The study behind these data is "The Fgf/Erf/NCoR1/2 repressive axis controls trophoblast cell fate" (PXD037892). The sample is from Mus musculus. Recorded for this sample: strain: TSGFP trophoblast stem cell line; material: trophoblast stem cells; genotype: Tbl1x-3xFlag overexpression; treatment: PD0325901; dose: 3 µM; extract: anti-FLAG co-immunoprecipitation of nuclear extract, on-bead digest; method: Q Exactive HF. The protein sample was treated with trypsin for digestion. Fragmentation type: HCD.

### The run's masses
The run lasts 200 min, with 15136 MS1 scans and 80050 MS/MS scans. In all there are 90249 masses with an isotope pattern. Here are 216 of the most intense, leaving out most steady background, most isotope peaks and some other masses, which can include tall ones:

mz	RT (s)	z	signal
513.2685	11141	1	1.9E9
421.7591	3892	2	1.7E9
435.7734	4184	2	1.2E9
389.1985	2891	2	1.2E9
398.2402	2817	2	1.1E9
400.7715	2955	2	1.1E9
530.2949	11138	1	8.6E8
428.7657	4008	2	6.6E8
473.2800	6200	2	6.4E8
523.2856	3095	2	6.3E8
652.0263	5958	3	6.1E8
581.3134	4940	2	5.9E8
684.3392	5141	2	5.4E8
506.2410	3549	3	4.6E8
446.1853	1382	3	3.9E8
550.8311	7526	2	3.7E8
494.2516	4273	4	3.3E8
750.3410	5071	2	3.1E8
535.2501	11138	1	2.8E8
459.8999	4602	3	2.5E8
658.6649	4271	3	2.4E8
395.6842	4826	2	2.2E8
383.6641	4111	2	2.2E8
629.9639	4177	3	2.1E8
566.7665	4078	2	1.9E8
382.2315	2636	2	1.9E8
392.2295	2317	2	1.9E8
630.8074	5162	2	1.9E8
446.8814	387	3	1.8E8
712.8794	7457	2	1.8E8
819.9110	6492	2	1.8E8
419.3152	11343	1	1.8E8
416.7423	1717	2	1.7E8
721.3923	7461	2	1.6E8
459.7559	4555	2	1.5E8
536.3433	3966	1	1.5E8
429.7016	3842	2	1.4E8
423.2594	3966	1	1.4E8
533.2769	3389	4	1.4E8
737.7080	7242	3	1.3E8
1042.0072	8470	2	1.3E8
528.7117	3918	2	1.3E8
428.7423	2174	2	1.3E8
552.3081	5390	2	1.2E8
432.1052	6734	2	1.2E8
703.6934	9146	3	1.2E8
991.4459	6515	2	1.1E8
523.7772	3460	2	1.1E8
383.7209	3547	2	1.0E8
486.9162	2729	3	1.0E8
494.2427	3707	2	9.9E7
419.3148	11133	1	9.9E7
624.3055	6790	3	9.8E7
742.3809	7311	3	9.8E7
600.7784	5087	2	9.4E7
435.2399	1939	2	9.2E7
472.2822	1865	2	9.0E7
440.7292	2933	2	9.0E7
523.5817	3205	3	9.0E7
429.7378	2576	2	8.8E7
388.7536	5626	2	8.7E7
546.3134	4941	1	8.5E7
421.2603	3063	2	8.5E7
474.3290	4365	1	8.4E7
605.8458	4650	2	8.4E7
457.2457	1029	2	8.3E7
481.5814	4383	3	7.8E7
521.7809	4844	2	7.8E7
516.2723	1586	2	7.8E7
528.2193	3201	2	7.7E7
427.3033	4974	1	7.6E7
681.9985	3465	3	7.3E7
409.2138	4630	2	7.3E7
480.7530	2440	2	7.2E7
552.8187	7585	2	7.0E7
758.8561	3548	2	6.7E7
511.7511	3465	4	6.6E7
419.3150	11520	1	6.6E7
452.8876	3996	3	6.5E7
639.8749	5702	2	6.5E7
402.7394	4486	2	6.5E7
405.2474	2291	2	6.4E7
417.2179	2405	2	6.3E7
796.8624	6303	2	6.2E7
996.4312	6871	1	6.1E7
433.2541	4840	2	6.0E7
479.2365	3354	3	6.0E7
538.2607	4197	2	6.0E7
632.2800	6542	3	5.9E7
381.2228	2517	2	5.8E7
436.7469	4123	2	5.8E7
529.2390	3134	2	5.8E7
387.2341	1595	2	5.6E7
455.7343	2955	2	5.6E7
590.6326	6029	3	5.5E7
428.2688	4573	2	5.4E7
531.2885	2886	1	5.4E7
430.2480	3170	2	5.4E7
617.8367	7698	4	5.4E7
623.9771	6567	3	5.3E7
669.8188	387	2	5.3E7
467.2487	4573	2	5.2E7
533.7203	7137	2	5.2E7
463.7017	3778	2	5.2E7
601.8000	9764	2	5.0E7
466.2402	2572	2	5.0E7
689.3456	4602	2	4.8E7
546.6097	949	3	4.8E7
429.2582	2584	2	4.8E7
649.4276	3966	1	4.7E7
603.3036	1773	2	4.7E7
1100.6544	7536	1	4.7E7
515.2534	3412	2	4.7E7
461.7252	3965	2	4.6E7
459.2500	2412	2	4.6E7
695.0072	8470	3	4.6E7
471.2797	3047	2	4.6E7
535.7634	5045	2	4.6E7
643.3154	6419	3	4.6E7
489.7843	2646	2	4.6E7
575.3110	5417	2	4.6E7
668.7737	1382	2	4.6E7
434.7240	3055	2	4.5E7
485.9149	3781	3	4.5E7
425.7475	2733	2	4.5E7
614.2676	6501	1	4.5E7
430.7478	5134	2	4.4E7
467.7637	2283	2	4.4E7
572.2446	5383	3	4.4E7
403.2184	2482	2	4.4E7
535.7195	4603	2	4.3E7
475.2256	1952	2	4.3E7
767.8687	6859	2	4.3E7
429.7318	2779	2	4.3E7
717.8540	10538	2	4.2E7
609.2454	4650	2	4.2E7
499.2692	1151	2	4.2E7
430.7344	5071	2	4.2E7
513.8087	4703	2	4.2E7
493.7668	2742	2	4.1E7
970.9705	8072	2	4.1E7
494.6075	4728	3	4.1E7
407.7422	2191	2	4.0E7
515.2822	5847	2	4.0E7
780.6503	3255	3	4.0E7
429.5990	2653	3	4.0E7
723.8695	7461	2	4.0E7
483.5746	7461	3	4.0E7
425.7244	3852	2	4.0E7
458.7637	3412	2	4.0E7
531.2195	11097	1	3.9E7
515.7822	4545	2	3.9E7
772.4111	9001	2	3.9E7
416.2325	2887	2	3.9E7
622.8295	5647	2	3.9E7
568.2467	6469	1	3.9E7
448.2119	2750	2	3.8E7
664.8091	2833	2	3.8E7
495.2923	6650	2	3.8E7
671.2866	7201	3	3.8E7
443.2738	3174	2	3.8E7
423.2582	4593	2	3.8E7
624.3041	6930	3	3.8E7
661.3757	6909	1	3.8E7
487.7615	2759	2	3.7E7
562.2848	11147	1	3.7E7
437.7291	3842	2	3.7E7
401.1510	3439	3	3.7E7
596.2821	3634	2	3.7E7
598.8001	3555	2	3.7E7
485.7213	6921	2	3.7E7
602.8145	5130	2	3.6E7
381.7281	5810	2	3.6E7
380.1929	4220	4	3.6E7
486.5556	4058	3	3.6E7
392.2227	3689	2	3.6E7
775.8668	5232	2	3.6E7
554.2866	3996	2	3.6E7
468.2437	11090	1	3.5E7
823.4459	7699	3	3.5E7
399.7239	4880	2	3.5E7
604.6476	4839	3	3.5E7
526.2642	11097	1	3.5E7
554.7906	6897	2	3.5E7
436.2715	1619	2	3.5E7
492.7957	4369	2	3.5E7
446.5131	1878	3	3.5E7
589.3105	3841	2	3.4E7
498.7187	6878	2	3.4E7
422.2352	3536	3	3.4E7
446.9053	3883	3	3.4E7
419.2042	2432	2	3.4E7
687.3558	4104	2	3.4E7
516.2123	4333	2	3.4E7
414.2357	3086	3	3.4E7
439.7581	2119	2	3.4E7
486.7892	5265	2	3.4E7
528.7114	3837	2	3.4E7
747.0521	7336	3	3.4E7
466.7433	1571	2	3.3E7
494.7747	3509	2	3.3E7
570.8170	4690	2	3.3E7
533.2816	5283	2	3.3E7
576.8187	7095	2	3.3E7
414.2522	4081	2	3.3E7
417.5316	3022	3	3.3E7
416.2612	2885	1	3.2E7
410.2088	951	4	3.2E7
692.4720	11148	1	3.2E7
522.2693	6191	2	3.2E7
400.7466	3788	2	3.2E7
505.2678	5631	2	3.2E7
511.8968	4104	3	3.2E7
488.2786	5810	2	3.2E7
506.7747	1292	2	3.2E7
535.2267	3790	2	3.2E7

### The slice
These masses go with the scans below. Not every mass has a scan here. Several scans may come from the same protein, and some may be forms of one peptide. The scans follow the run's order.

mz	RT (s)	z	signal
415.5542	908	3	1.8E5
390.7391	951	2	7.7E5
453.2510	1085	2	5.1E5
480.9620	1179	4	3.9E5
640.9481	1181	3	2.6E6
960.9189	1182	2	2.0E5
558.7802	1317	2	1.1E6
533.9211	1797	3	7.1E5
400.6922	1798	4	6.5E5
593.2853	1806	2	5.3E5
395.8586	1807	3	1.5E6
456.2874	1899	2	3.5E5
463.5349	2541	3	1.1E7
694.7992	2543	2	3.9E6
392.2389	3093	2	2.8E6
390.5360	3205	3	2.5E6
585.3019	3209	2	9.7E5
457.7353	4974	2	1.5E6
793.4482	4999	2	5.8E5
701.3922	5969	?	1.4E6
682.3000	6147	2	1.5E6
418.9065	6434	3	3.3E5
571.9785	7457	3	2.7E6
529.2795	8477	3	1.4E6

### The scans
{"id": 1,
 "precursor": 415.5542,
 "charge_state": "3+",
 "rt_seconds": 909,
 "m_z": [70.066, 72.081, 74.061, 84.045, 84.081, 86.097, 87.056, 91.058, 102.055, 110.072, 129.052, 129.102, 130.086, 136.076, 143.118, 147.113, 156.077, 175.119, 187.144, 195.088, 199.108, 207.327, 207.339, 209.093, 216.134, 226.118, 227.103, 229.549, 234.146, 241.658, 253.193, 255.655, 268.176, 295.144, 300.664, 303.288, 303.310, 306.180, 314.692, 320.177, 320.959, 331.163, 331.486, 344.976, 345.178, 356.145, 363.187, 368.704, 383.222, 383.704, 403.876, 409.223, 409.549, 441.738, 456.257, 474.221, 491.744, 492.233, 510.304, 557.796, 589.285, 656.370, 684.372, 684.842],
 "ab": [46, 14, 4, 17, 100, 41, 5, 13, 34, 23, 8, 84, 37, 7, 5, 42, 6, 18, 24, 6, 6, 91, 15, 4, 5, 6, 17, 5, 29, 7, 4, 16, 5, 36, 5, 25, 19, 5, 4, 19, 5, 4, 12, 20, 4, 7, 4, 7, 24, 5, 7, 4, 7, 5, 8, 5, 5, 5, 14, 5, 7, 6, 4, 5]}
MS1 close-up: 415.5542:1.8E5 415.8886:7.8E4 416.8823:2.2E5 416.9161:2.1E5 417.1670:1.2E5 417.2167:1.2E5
Peak identities: 147.113 = y1; 74.061 = y1(2+); 234.146 = y2; 363.187 = y3; 492.233 = y4; 589.285 = y5; 295.144 = y5(2+); 656.370 = b5; 441.738 = b7(2+); 129.102 = y1-H2O; 130.086 = y1-NH3; 216.134 = y2-H2O; 345.178 = y3-H2O; 474.221 = y4-H2O; 268.176 = b2-NH3; 510.304 = b4-NH3; 255.655 = b4-NH3(2+); 320.177 = b5-NH3(2+); 368.704 = b6-NH3(2+); 409.549 = precursor-H2O(3+); 356.145 = internal EEP; 70.066 = imm(P); 84.045 = imm(E-H2O); 84.081 = imm(K-NH3); 86.097 = imm(L/I); 102.055 = imm(E)
Proposed peptide: KRLEEPEESK
Match confidence: 0.99

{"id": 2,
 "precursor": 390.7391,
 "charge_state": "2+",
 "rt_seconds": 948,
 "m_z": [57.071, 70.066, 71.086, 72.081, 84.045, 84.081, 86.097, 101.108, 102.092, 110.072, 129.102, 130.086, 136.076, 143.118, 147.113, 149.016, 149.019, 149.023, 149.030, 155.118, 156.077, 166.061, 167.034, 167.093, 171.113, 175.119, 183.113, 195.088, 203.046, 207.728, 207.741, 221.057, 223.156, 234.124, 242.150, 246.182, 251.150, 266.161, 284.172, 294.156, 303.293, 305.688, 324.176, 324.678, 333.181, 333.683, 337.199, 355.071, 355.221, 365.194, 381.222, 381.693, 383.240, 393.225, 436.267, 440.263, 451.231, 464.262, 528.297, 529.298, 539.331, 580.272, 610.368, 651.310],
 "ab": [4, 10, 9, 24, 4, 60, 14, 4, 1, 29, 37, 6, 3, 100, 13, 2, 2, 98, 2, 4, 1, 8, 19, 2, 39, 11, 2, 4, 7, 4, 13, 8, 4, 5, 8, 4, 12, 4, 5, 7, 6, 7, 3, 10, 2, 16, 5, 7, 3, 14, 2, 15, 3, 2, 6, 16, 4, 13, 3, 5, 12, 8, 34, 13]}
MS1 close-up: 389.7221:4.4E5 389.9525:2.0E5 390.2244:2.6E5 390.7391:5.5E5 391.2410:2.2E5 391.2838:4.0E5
Peak identities: 147.113 = y1; 246.182 = y2; 383.240 = y3; 440.263 = y4; 539.331 = y5; 610.368 = y6; 305.688 = y6(2+); 355.221 = y7(2+); 171.113 = b2; 242.150 = b3; 129.102 = y1-H2O; 130.086 = y1-NH3; 143.118 = a2; 294.156 = internal VGH; 365.194 = internal AVGH; 393.225 = internal VGHV; 72.081 = imm(V); 84.081 = imm(K-NH3); 101.108 = imm(K); 110.072 = imm(H)
Proposed peptide: AVAVGHVK
Match confidence: 0.99

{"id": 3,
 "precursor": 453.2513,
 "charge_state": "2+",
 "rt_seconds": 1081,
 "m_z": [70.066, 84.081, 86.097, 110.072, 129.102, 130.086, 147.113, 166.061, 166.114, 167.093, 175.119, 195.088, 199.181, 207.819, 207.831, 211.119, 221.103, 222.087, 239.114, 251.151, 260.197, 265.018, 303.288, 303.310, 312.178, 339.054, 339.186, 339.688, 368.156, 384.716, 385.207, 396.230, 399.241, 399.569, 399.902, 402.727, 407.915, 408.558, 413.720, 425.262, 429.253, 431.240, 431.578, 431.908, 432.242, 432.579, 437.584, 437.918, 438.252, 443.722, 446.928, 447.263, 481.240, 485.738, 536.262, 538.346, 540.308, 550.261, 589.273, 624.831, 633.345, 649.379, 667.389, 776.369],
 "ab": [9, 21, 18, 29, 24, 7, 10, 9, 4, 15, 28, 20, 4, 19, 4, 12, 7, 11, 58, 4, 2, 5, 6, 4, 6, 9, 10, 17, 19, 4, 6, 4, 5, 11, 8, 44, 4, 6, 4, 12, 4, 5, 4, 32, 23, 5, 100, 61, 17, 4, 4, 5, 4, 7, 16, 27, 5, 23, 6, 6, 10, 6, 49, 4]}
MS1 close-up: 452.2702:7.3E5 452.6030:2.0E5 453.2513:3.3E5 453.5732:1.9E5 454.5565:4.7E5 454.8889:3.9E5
Peak identities: 175.119 = y1; 312.178 = y2; 425.262 = y3; 538.346 = y4; 667.389 = y5; 402.727 = y6(2+); 239.114 = b2; 368.156 = b3; 481.240 = b4; 649.379 = y5-H2O; 221.103 = b2-H2O; 211.119 = a2; 86.097 = imm(L/I); 110.072 = imm(H)
Proposed peptide: THELLHR
Match confidence: 0.99

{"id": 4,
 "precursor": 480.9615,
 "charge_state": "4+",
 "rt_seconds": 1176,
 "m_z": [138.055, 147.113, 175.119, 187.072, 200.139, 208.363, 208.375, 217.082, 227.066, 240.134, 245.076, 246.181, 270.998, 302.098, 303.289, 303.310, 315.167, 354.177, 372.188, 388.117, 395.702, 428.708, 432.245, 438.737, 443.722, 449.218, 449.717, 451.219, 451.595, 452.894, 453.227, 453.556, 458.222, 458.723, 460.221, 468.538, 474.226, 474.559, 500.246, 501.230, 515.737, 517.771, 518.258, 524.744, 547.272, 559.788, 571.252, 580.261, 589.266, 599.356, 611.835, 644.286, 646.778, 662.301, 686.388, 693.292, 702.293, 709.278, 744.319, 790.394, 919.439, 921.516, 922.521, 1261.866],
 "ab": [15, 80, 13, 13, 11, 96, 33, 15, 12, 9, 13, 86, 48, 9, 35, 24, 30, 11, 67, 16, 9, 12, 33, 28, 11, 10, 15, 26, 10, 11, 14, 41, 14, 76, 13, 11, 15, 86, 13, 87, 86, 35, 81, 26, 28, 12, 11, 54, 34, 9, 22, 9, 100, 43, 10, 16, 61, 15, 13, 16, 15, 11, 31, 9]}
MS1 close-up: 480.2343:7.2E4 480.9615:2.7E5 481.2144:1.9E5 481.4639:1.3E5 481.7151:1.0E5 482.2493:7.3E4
Peak identities: 147.113 = y1; 246.181 = y2; 432.245 = y4; 547.272 = y5; 662.301 = y6; 790.394 = y7; 395.702 = y7(2+); 919.439 = y8; 460.221 = y8(2+); 524.744 = y9(2+); 589.266 = y10(2+); 646.778 = y11(2+); 200.139 = b2; 315.167 = b3; 372.188 = b4; 501.230 = b5; 744.319 = b7; 644.286 = y6-H2O; 451.219 = y8-H2O(2+); 515.737 = y9-H2O(2+); 580.261 = y10-H2O(2+); 702.293 = y12-NH3(2+); 354.177 = b4-H2O; 187.072 = internal AD; 217.082 = internal DE-CO; 227.066 = internal DE-H2O; 245.076 = internal DE; 302.098 = internal DGE
Proposed peptide: KADGEQDEEEKDDGEVK
Match confidence: 0.99

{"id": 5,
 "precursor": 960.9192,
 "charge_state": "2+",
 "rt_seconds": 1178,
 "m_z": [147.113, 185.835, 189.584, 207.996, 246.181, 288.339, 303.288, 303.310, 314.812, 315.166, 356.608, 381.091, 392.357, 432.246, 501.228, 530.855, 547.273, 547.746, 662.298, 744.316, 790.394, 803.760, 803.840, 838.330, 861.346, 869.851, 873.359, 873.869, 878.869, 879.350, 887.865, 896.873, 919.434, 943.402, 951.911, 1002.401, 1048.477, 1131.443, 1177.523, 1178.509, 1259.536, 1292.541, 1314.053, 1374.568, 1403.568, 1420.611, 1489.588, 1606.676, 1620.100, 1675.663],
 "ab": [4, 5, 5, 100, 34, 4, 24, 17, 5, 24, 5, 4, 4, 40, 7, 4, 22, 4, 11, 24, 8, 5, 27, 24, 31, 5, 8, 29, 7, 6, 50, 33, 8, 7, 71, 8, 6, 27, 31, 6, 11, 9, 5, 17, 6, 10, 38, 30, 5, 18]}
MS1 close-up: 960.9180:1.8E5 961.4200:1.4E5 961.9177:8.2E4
The same neutral mass as scan 4, in a different charge state and at about the same time. The peaks in common include scan 4's b7, y1, y2, y4, y5, y6, y7 and y8.
Peak identities: 147.113 = y1; 246.181 = y2; 432.246 = y4; 547.273 = y5; 662.298 = y6; 790.394 = y7; 919.434 = y8; 1048.477 = y9; 1177.523 = y10; 1292.541 = y11; 1420.611 = y12; 1606.676 = y14; 803.840 = y14(2+); 861.346 = y15(2+); 896.873 = y16(2+); 315.166 = b3; 501.228 = b5; 744.316 = b7; 873.359 = b8; 1002.401 = b9; 1131.443 = b10; 1259.536 = b11; 1374.568 = b12; 1489.588 = b13; 1675.663 = b15; 838.330 = b15(2+); 887.865 = b16(2+); 1403.568 = y12-NH3; 878.869 = b16-H2O(2+); 879.350 = b16-NH3(2+); 951.911 = precursor-H2O(2+)
Proposed peptide: KADGEQDEEEKDDGEVK
Match confidence: 0.99

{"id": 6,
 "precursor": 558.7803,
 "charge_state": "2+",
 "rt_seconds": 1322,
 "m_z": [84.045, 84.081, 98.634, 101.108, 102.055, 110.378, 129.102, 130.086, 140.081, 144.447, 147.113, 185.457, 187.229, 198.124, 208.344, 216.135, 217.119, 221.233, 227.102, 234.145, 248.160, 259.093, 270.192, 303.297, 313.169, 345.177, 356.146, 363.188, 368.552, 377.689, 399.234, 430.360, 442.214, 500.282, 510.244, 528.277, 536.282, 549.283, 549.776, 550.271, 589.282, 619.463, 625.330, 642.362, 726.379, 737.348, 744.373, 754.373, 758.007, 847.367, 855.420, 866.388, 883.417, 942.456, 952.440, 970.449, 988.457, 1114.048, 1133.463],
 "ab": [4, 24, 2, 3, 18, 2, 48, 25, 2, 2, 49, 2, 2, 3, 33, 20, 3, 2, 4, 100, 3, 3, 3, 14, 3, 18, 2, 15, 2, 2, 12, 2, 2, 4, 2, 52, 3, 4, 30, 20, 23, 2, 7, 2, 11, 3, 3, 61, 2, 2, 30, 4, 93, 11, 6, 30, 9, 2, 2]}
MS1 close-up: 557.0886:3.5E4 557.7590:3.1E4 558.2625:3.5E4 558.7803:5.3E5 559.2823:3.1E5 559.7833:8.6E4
Compared with scan 1, the neutral mass is about 128.09 Da lighter. The peaks in common include that scan's y1, y2, y3 and y5. Moved by the same mass, divided by the ion's charge: that scan's b5 to 528.277 (b4 here), b7(2+) to 377.689 (b6(2+) here).
Peak identities: 147.113 = y1; 234.145 = y2; 363.188 = y3; 589.282 = y5; 847.367 = y7; 270.192 = b2; 399.234 = b3; 528.277 = b4; 625.330 = b5; 313.169 = b5(2+); 754.373 = b6; 377.689 = b6(2+); 883.417 = b7; 442.214 = b7(2+); 970.449 = b8; 129.102 = y1-H2O; 130.086 = y1-NH3; 216.135 = y2-H2O; 217.119 = y2-NH3; 345.177 = y3-H2O; 737.348 = b6-NH3; 866.388 = b7-NH3; 952.440 = b8-H2O; 500.282 = a4; 726.379 = a6; 855.420 = a7; 942.456 = a8; 549.776 = precursor-H2O(2+); 550.271 = precursor-NH3(2+); 227.102 = internal EP; 259.093 = internal EE; 356.146 = internal EEP; 84.045 = imm(E-H2O); 84.081 = imm(K-NH3); 101.108 = imm(K); 102.055 = imm(E)
Proposed peptide: RLEEPEESK
Match confidence: 0.99

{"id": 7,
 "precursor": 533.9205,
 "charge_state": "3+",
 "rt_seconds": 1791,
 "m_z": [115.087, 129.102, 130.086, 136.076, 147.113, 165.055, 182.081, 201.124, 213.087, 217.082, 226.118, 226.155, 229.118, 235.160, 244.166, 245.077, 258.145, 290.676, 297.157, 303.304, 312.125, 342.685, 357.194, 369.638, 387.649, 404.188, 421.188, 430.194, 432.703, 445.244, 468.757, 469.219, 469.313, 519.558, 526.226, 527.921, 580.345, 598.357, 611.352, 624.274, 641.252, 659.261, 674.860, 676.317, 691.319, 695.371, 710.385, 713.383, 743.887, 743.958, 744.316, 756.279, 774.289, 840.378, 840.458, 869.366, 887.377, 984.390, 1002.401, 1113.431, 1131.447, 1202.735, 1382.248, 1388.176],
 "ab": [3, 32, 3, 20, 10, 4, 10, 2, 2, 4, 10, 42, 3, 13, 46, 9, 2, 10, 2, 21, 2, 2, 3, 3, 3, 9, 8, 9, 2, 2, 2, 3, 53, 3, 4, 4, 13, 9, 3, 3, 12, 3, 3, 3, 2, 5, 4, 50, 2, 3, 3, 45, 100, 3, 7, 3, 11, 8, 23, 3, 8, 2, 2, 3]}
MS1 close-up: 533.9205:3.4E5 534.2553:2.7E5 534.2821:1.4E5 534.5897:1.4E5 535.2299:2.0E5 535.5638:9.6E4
Peak identities: 147.113 = y1; 244.166 = y2; 469.313 = y4; 235.160 = y4(2+); 598.357 = y5; 713.383 = y6; 357.194 = y6(2+); 659.261 = b5; 774.289 = b6; 387.649 = b6(2+); 887.377 = b7; 1002.401 = b8; 1131.447 = b9; 129.102 = y1-H2O; 130.086 = y1-NH3; 226.155 = y2-H2O; 580.345 = y5-H2O; 290.676 = y5-H2O(2+); 695.371 = y6-H2O; 526.226 = b4-H2O; 641.252 = b5-H2O; 756.279 = b6-H2O; 869.366 = b7-H2O; 984.390 = b8-H2O; 1113.431 = b9-H2O; 527.921 = precursor-H2O(3+); 201.124 = internal DI-CO; 217.082 = internal ED-CO; 229.118 = internal DI; 245.077 = internal ED
Proposed peptide: EEREDDIDEPKPK
Match confidence: 0.99

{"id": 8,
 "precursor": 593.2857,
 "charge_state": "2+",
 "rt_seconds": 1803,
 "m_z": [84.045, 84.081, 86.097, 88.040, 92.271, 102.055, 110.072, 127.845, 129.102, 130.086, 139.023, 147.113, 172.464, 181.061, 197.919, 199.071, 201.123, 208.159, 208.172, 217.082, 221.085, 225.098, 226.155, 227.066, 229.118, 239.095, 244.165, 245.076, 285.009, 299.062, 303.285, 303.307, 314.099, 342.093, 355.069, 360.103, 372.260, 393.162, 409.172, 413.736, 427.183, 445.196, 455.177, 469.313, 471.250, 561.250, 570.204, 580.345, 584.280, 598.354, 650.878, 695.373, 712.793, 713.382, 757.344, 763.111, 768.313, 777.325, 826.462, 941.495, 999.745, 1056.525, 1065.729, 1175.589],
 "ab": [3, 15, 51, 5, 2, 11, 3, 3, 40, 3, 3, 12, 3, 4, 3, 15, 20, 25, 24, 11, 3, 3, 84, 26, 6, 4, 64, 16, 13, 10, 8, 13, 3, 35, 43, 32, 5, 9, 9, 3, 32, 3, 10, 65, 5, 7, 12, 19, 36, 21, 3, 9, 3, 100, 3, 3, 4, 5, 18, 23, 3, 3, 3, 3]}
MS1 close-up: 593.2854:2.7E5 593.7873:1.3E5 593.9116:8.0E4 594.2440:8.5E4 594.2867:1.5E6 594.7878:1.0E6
Compared with scan 7, the neutral mass is about 414.18 Da lighter. Shared peaks include that scan's y1, y2, y4, y5 and y6. Moved by the same mass: scan 7's b5 to 245.076 (b2 here), b6 to 360.103 (b3 here).
Peak identities: 147.113 = y1; 244.165 = y2; 372.260 = y3; 469.313 = y4; 598.354 = y5; 713.382 = y6; 826.462 = y7; 413.736 = y7(2+); 941.495 = y8; 471.250 = y8(2+); 1056.525 = y9; 245.076 = b2; 360.103 = b3; 129.102 = y1-H2O; 130.086 = y1-NH3; 226.155 = y2-H2O; 580.345 = y5-H2O; 695.373 = y6-H2O; 227.066 = b2-H2O; 342.093 = b3-H2O; 455.177 = b4-H2O; 570.204 = b5-H2O; 102.055 = a1; 217.082 = a2; 584.280 = precursor-H2O(2+); 201.123 = internal DI-CO; 229.118 = internal DI; 84.045 = imm(E-H2O); 84.081 = imm(K-NH3); 86.097 = imm(L/I); 88.040 = imm(D)
Proposed peptide: EDDIDEPKPK
Match confidence: 0.99

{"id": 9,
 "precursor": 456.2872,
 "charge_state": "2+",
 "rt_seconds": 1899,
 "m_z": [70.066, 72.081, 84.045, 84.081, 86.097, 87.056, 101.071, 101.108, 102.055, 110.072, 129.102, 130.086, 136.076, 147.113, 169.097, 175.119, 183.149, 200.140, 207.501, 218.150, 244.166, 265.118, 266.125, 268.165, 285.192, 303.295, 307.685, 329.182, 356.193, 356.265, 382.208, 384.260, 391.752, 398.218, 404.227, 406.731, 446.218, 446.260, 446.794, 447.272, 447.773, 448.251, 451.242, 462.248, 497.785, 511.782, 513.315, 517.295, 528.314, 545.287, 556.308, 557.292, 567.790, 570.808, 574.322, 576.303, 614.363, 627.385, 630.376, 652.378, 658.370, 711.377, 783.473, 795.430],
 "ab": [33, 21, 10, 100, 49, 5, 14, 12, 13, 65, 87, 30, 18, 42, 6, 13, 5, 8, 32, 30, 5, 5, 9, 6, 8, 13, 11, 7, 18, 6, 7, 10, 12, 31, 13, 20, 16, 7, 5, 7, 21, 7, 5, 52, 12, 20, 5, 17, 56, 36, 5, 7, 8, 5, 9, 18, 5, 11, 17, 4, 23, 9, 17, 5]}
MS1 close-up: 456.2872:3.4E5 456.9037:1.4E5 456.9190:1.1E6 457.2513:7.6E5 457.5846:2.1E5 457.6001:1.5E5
Peak identities: 147.113 = y1; 528.314 = y6; 627.385 = y7; 783.473 = y9; 285.192 = b3; 384.260 = b4; 652.378 = b8; 129.102 = y1-H2O; 130.086 = y1-NH3; 169.097 = b2-NH3; 268.165 = b3-NH3; 101.108 = a1; 356.265 = a4; 447.773 = precursor-NH3(2+); 382.208 = internal PGGGL; 70.066 = imm(P); 72.081 = imm(V); 84.081 = imm(K-NH3); 86.097 = imm(L/I)
Proposed peptide: KGVVPGGGLK
Match confidence: 0.99
Probable second peptide in the scan: RTGMVIHQVEAK, charge 3, m/z 456.92; its peaks: 218.150 = y2; 446.218 = b4; 446.260 = y4; 545.287 = b5; 574.322 = y5; 658.370 = b6; 711.377 = y6; 795.430 = b7

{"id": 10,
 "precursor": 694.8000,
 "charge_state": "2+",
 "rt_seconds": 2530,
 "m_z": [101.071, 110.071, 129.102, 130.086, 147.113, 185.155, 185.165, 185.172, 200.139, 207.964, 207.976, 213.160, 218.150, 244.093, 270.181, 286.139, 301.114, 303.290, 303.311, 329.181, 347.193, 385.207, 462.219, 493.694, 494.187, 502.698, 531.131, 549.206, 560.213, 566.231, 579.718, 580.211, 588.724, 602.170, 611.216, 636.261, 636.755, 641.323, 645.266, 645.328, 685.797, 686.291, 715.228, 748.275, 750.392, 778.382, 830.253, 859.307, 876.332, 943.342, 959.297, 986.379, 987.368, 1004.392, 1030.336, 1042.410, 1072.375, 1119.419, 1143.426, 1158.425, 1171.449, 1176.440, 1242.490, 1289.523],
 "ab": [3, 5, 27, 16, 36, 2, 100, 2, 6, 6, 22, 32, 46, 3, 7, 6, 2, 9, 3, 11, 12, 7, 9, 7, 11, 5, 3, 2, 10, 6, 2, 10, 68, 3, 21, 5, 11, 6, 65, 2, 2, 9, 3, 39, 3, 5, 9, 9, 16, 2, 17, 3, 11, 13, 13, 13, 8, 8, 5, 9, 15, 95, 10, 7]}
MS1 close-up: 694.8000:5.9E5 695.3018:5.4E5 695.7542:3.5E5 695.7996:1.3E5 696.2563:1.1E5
Peak identities: 147.113 = y1; 218.150 = y2; 347.193 = y3; 462.219 = y4; 611.216 = y5; 748.275 = y6; 876.332 = y7; 1004.392 = y8; 502.698 = y8(2+); 1119.419 = y9; 560.213 = y9(2+); 1176.440 = y10; 588.724 = y10(2+); 1289.523 = y11; 645.266 = y11(2+); 213.160 = b2; 270.181 = b3; 385.207 = b4; 641.323 = b6; 778.382 = b7; 1042.410 = b9; 1171.449 = b10; 1242.490 = b11; 129.102 = y1-H2O; 130.086 = y1-NH3; 200.139 = y2-H2O; 329.181 = y3-H2O; 859.307 = y7-NH3; 986.379 = y8-H2O; 987.368 = y8-NH3; 493.694 = y8-H2O(2+); 494.187 = y8-NH3(2+); 1158.425 = y10-H2O; 579.718 = y10-H2O(2+); 580.211 = y10-NH3(2+); 636.261 = y11-H2O(2+); 636.755 = y11-NH3(2+); 185.165 = a2; 750.392 = a7; 685.797 = precursor-H2O(2+); 686.291 = precursor-NH3(2+); 244.093 = internal DQ; 286.139 = internal LGD; 301.114 = internal GDQ; 531.131 = internal HC(mmts)DE; 101.071 = imm(Q); 110.071 = imm(H)
Proposed peptide: VLGDQQHC(mmts)DEAK
Match confidence: 0.99

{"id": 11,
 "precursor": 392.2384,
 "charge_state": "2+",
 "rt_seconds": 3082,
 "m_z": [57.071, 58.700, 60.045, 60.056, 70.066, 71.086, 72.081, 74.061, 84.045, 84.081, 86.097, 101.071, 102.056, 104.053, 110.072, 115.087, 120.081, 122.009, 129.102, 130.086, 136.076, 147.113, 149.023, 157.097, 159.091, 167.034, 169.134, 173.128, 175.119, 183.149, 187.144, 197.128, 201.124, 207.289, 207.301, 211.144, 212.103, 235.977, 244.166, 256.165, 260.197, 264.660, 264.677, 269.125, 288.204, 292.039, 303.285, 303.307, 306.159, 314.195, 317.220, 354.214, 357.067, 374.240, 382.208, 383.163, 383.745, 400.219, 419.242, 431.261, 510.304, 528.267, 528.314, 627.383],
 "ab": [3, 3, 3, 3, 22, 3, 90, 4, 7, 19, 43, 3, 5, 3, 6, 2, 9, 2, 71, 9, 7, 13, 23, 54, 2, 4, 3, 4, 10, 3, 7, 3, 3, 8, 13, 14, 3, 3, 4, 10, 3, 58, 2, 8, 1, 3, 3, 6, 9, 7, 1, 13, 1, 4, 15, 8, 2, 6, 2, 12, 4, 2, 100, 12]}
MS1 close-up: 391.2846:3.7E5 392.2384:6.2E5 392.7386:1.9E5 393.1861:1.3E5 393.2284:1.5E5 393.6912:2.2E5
Compared with scan 9, the neutral mass is about 128.10 Da lighter. Recurring here: that scan's y1, y6 and y7. Shifted by that mass: that scan's b3 to 157.097 (b2 here), b4 to 256.165 (b3 here).
Peak identities: 147.113 = y1; 260.197 = y2; 317.220 = y3; 374.240 = y4; 431.261 = y5; 528.314 = y6; 264.660 = y6(2+); 627.383 = y7; 314.195 = y7(2+); 157.097 = b2; 256.165 = b3; 130.086 = y1-NH3; 129.102 = a2; 169.134 = internal VP-CO; 197.128 = internal VP; 212.103 = internal PGG; 269.125 = internal PGGG; 382.208 = internal PGGGL; 70.066 = imm(P); 72.081 = imm(V); 84.081 = imm(K-NH3); 86.097 = imm(L/I)
Proposed peptide: GVVPGGGLK
Match confidence: 0.99

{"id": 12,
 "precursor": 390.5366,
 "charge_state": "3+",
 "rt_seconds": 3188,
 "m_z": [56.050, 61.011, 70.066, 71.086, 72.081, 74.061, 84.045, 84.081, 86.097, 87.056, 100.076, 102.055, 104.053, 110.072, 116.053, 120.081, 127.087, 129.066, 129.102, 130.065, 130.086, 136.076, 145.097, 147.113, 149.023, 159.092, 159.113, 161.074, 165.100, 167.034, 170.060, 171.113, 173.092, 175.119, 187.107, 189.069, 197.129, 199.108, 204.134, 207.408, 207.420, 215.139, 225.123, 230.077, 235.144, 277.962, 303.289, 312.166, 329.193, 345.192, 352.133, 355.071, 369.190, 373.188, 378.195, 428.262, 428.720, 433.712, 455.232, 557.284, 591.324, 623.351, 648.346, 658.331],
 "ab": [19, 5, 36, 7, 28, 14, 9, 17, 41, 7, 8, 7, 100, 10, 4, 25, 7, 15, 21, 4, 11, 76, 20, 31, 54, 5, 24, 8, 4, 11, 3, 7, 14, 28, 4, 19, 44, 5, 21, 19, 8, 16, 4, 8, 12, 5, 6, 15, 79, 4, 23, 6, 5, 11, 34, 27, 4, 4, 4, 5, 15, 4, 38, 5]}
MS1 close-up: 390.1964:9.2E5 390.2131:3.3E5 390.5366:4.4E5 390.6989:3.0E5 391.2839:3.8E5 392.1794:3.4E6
Peak identities: 147.113 = y1; 74.061 = y1(2+); 557.284 = y4; 658.331 = y5; 378.195 = y6(2+); 428.720 = y7(2+); 129.102 = y1-H2O; 130.086 = y1-NH3; 369.190 = y6-H2O(2+); 455.232 = y8-H2O(2+); 225.123 = b2-H2O; 102.055 = a1; 215.139 = a2; 70.066 = imm(P); 84.045 = imm(E-H2O); 84.081 = imm(K-NH3); 86.097 = imm(L/I); 110.072 = imm(H); 159.092 = imm(W)
Proposed peptide: EIATPTHWSK
Match confidence: 0.99
Probable second peptide in the scan: MGYVPGR, charge 2, m/z 390.20; its peaks: 175.119 = y1; 189.069 = b2; 329.193 = y3; 352.133 = b3; 428.262 = y4; 591.324 = y5; 648.346 = y6

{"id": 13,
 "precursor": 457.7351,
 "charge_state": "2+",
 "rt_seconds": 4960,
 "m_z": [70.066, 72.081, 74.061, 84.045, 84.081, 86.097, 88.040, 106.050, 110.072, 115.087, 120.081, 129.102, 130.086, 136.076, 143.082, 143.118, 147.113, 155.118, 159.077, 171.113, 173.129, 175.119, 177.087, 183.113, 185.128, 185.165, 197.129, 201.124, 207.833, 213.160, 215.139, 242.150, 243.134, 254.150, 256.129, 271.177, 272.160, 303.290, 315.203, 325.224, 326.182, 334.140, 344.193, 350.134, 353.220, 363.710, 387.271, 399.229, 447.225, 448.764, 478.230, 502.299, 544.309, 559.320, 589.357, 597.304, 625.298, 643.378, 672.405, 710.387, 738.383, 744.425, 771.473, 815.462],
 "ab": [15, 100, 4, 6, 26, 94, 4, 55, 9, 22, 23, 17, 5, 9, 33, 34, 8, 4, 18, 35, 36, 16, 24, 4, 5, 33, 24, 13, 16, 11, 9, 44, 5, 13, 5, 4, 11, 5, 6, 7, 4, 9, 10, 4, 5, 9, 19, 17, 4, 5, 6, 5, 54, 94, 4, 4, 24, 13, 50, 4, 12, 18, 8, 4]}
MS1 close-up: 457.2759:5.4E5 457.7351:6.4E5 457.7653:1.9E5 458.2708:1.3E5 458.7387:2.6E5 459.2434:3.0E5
Peak identities: 106.050 = y1; 177.087 = y2; 478.230 = b4; 625.298 = b5; 738.383 = b6; 88.040 = y1-H2O; 159.077 = y2-H2O; 272.160 = y3-H2O; 597.304 = a5; 710.387 = a6; 334.140 = internal DAF; 350.134 = internal YDA; 447.225 = internal DAFL; 84.081 = imm(K-NH3); 86.097 = imm(L/I); 120.081 = imm(F); 136.076 = imm(Y)
Proposed peptide: KYDAFLAS
Match confidence: 0.95

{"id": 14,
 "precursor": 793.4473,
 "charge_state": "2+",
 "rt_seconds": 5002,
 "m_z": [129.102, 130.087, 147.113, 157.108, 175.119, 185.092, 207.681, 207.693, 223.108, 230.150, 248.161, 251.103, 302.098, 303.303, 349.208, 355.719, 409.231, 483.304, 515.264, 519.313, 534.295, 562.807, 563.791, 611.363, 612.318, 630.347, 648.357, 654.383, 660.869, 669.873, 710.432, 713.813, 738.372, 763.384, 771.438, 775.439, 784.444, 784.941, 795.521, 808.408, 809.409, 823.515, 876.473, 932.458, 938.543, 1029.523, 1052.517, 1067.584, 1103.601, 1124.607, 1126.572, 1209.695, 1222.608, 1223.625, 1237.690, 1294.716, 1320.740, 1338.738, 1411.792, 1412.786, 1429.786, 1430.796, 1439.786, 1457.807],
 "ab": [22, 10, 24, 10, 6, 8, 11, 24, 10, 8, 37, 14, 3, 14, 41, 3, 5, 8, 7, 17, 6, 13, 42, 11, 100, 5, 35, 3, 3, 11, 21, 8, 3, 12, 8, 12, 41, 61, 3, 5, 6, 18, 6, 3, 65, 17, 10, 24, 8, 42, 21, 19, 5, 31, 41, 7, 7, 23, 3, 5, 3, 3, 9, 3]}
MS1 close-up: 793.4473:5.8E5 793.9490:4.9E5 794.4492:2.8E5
Peak identities: 147.113 = y1; 248.161 = y2; 349.208 = y3; 519.313 = y5; 648.357 = y6; 763.384 = y7; 876.473 = y8; 1103.601 = y11; 1429.786 = y14; 483.304 = b4; 611.363 = b6; 710.432 = b7; 355.719 = b7(2+); 823.515 = b8; 938.543 = b9; 1067.584 = b10; 534.295 = b10(2+); 1124.607 = b11; 562.807 = b11(2+); 1237.690 = b12; 1338.738 = b13; 669.873 = b13(2+); 1439.786 = b14; 129.102 = y1-H2O; 130.087 = y1-NH3; 230.150 = y2-H2O; 630.347 = y6-H2O; 1411.792 = y14-H2O; 1320.740 = b13-H2O; 660.869 = b13-H2O(2+); 795.521 = a8; 1209.695 = a12; 784.444 = precursor-H2O(2+); 784.941 = precursor-NH3(2+); 302.098 = internal DEG; 1412.786 = y14-H2O isotope; 1430.796 = y14 isotope
Proposed peptide: RQVVGAVIDEGLTTK
Match confidence: 0.99

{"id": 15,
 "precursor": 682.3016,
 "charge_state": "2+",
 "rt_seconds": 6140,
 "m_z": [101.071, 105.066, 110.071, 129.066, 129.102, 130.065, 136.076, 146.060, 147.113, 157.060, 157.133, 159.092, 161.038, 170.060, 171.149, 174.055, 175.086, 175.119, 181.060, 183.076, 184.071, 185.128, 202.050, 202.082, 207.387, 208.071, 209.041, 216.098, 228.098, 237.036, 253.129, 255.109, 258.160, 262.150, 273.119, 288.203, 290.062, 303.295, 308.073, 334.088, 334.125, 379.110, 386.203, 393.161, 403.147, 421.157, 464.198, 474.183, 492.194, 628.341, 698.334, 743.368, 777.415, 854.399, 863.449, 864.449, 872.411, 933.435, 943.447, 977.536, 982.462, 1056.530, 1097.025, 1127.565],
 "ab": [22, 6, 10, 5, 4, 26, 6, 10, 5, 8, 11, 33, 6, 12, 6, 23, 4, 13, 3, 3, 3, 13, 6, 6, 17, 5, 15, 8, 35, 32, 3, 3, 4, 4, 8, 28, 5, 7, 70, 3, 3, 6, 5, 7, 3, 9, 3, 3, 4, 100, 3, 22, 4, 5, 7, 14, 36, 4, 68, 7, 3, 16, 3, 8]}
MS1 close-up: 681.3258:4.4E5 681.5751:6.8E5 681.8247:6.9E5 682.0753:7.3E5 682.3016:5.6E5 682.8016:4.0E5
Peak identities: 175.119 = y1; 288.203 = y2; 628.341 = y5; 743.368 = y6; 872.411 = y7; 943.447 = y8; 1056.530 = y9; 1127.565 = y10; 237.036 = b2; 308.073 = b3; 421.157 = b4; 492.194 = b5; 386.203 = y3-NH3; 854.399 = y7-H2O; 290.062 = b3-H2O; 403.147 = b4-H2O; 474.183 = b5-H2O; 209.041 = a2; 393.161 = a4; 464.198 = a5; 157.133 = internal AL-CO; 185.128 = internal AL; 334.125 = internal C(mmts)AL; 101.071 = imm(Q)
Proposed peptide: SC(mmts)ALAEDPQDLR
Match confidence: 0.99

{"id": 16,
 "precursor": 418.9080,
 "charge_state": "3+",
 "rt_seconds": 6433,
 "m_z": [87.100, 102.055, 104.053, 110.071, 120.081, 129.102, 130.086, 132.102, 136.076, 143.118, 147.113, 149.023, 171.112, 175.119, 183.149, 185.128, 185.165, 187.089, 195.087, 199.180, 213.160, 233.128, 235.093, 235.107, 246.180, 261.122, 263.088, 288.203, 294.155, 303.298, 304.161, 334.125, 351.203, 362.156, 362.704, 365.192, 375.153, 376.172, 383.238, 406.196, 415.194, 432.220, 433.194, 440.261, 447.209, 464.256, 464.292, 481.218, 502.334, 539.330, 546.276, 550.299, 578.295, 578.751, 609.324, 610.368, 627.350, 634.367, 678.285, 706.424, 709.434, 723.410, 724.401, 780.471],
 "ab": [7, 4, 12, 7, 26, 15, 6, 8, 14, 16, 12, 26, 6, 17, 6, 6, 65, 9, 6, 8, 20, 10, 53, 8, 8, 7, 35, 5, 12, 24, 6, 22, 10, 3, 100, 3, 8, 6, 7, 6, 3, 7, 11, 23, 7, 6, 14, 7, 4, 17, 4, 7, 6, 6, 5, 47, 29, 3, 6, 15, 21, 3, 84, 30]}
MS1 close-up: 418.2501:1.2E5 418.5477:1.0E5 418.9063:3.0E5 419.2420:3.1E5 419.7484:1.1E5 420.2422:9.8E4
Compared with scan 2, the neutral mass is about 474.24 Da heavier. Recurring here: that scan's y1, y2, y3, y4, y5 and y6.
Peak identities: 147.113 = y1; 246.180 = y2; 383.238 = y3; 440.261 = y4; 539.330 = y5; 610.368 = y6; 709.434 = y7; 780.471 = y8; 213.160 = b2; 362.156 = b3; 546.276 = b5; 129.102 = y1-H2O; 130.086 = y1-NH3; 185.165 = a2; 294.155 = internal VGH; 334.125 = internal C(mmts)LA; 365.192 = internal AVGH; 376.172 = internal LC(mmts)L; 433.194 = internal C(mmts)LAV; 447.209 = internal LC(mmts)LA; 110.071 = imm(H)
Proposed peptide: VLC(mmts)LAVAVGHVK
Match confidence: 0.99

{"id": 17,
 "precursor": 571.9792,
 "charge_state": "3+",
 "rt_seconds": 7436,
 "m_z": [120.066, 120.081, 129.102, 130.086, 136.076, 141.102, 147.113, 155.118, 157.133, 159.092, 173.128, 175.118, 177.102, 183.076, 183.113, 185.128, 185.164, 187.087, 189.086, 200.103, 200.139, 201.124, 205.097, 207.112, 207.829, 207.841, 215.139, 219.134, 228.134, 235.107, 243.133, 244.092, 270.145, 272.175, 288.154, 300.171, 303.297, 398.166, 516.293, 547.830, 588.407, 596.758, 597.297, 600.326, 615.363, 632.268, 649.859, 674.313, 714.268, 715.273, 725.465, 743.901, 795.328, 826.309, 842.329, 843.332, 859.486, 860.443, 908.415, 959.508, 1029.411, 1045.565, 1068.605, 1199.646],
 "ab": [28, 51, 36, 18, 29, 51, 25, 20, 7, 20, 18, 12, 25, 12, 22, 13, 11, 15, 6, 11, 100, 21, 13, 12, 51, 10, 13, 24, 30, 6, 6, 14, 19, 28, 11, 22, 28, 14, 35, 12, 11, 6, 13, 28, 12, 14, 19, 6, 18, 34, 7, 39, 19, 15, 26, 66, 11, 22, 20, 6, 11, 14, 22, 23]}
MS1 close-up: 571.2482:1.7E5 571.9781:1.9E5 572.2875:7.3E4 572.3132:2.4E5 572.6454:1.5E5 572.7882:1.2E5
Peak identities: 147.113 = y1; 588.407 = y5; 725.465 = y6; 1068.605 = y9; 1199.646 = y10; 600.326 = y10(2+); 649.859 = y11(2+); 743.901 = y13(2+); 228.134 = b2; 129.102 = y1-H2O; 130.086 = y1-NH3; 200.139 = a2; 270.145 = internal STV-H2O; 288.154 = internal STV
Proposed peptide: NLSTVMDDIHTVLKK
Match confidence: 0.95

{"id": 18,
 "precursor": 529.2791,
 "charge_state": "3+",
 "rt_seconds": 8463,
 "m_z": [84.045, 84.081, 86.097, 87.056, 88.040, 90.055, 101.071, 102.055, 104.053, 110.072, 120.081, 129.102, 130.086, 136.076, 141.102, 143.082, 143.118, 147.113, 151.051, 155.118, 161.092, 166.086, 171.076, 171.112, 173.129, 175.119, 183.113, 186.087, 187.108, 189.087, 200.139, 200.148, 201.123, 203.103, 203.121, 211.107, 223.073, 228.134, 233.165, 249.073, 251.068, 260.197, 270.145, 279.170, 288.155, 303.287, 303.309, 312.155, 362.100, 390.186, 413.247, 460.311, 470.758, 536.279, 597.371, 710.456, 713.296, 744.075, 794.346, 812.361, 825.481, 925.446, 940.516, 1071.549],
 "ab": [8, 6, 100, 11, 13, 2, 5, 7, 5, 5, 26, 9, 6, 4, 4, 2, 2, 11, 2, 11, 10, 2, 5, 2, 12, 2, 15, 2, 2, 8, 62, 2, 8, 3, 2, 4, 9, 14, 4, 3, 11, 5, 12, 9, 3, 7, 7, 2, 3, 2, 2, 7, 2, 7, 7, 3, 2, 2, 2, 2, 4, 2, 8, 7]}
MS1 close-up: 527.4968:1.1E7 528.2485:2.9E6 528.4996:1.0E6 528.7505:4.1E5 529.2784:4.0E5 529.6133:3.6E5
Compared with scan 17, the neutral mass is about 128.10 Da lighter. Recurring here: scan 17's b2 and y1. Moved by the same mass, divided by the ion's charge: scan 17's y5 to 460.311 (y4 here), y6 to 597.371 (y5 here), y9 to 940.516 (y8 here), y10 to 1071.549 (y9 here), y10(2+) to 536.279 (y9(2+) here).
Peak identities: 147.113 = y1; 260.197 = y2; 460.311 = y4; 597.371 = y5; 710.456 = y6; 825.481 = y7; 413.247 = y7(2+); 940.516 = y8; 470.758 = y8(2+); 1071.549 = y9; 536.279 = y9(2+); 228.134 = b2; 129.102 = y1-H2O; 130.086 = y1-NH3; 211.107 = b2-NH3; 87.056 = a1; 200.139 = a2; 161.092 = internal ST-CO; 171.076 = internal ST-H2O; 173.129 = internal LS-CO; 183.113 = internal LS-H2O; 189.087 = internal ST; 201.123 = internal LS; 270.145 = internal STV-H2O; 288.155 = internal STV; 362.100 = internal MDD; 84.081 = imm(K-NH3); 86.097 = imm(L/I); 88.040 = imm(D); 104.053 = imm(M); 110.072 = imm(H)
Proposed peptide: NLSTVMDDIHTVLK
Match confidence: 0.99

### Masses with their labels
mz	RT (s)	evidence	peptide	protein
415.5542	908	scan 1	KRLEEPEESK	Eif3j1 (or a close relative)
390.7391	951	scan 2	AVAVGHVK	Rpl10a
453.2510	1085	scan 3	THELLHR	Ap3b1
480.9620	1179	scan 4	KADGEQDEEEKDDGEVK	Ccar1
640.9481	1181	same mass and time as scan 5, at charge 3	KADGEQDEEEKDDGEVK	Ccar1
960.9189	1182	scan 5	KADGEQDEEEKDDGEVK	Ccar1
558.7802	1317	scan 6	RLEEPEESK	Eif3j1 (or a close relative)
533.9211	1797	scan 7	EEREDDIDEPKPK	Ccar1
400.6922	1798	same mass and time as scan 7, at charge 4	EEREDDIDEPKPK	Ccar1
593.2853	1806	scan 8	EDDIDEPKPK	Ccar1
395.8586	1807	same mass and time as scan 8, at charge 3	EDDIDEPKPK	Ccar1
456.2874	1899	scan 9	KGVVPGGGLK	Eif3j1 (or a close relative)
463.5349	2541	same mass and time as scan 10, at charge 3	VLGDQQHC(mmts)DEAK	a variant or close relative of Rpl10a
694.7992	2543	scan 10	VLGDQQHC(mmts)DEAK	a variant or close relative of Rpl10a
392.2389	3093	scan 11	GVVPGGGLK	Eif3j1 (or a close relative)
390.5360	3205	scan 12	EIATPTHWSK	Ccar1
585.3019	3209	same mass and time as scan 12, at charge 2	EIATPTHWSK	Ccar1
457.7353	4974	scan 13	KYDAFLAS	Rpl10a
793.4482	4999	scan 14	RQVVGAVIDEGLTTK	Uncharacterized protein C11orf98 homolog (Q9D937)
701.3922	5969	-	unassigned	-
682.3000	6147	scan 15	SC(mmts)ALAEDPQDLR	Ccar1
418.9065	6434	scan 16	VLC(mmts)LAVAVGHVK	Rpl10a
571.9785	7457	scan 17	NLSTVMDDIHTVLKK	Ccar1
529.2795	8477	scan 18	NLSTVMDDIHTVLK	Ccar1

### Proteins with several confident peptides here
- Scans 1, 6, 9 and 11: 4 peptides of Eukaryotic translation initiation factor 3 subunit J-A (Eif3j1, Q3UGC7). These scans cover residues 100-109 and 227-236 of its 261 residues. Each could also come from a close relative.
- Scans 2, 10, 13 and 16: 4 peptides of Large ribosomal subunit protein uL1 (Rpl10a, P53026) or of its close relatives.
- Scans 4, 5, 7, 8, 12, 15, 17 and 18: 7 peptides of Cell division cycle and apoptosis regulator protein 1 (Ccar1, Q8CH18). These scans cover residues 461-472, 604-630, 813-825 and 1113-1127 of its 1146 residues.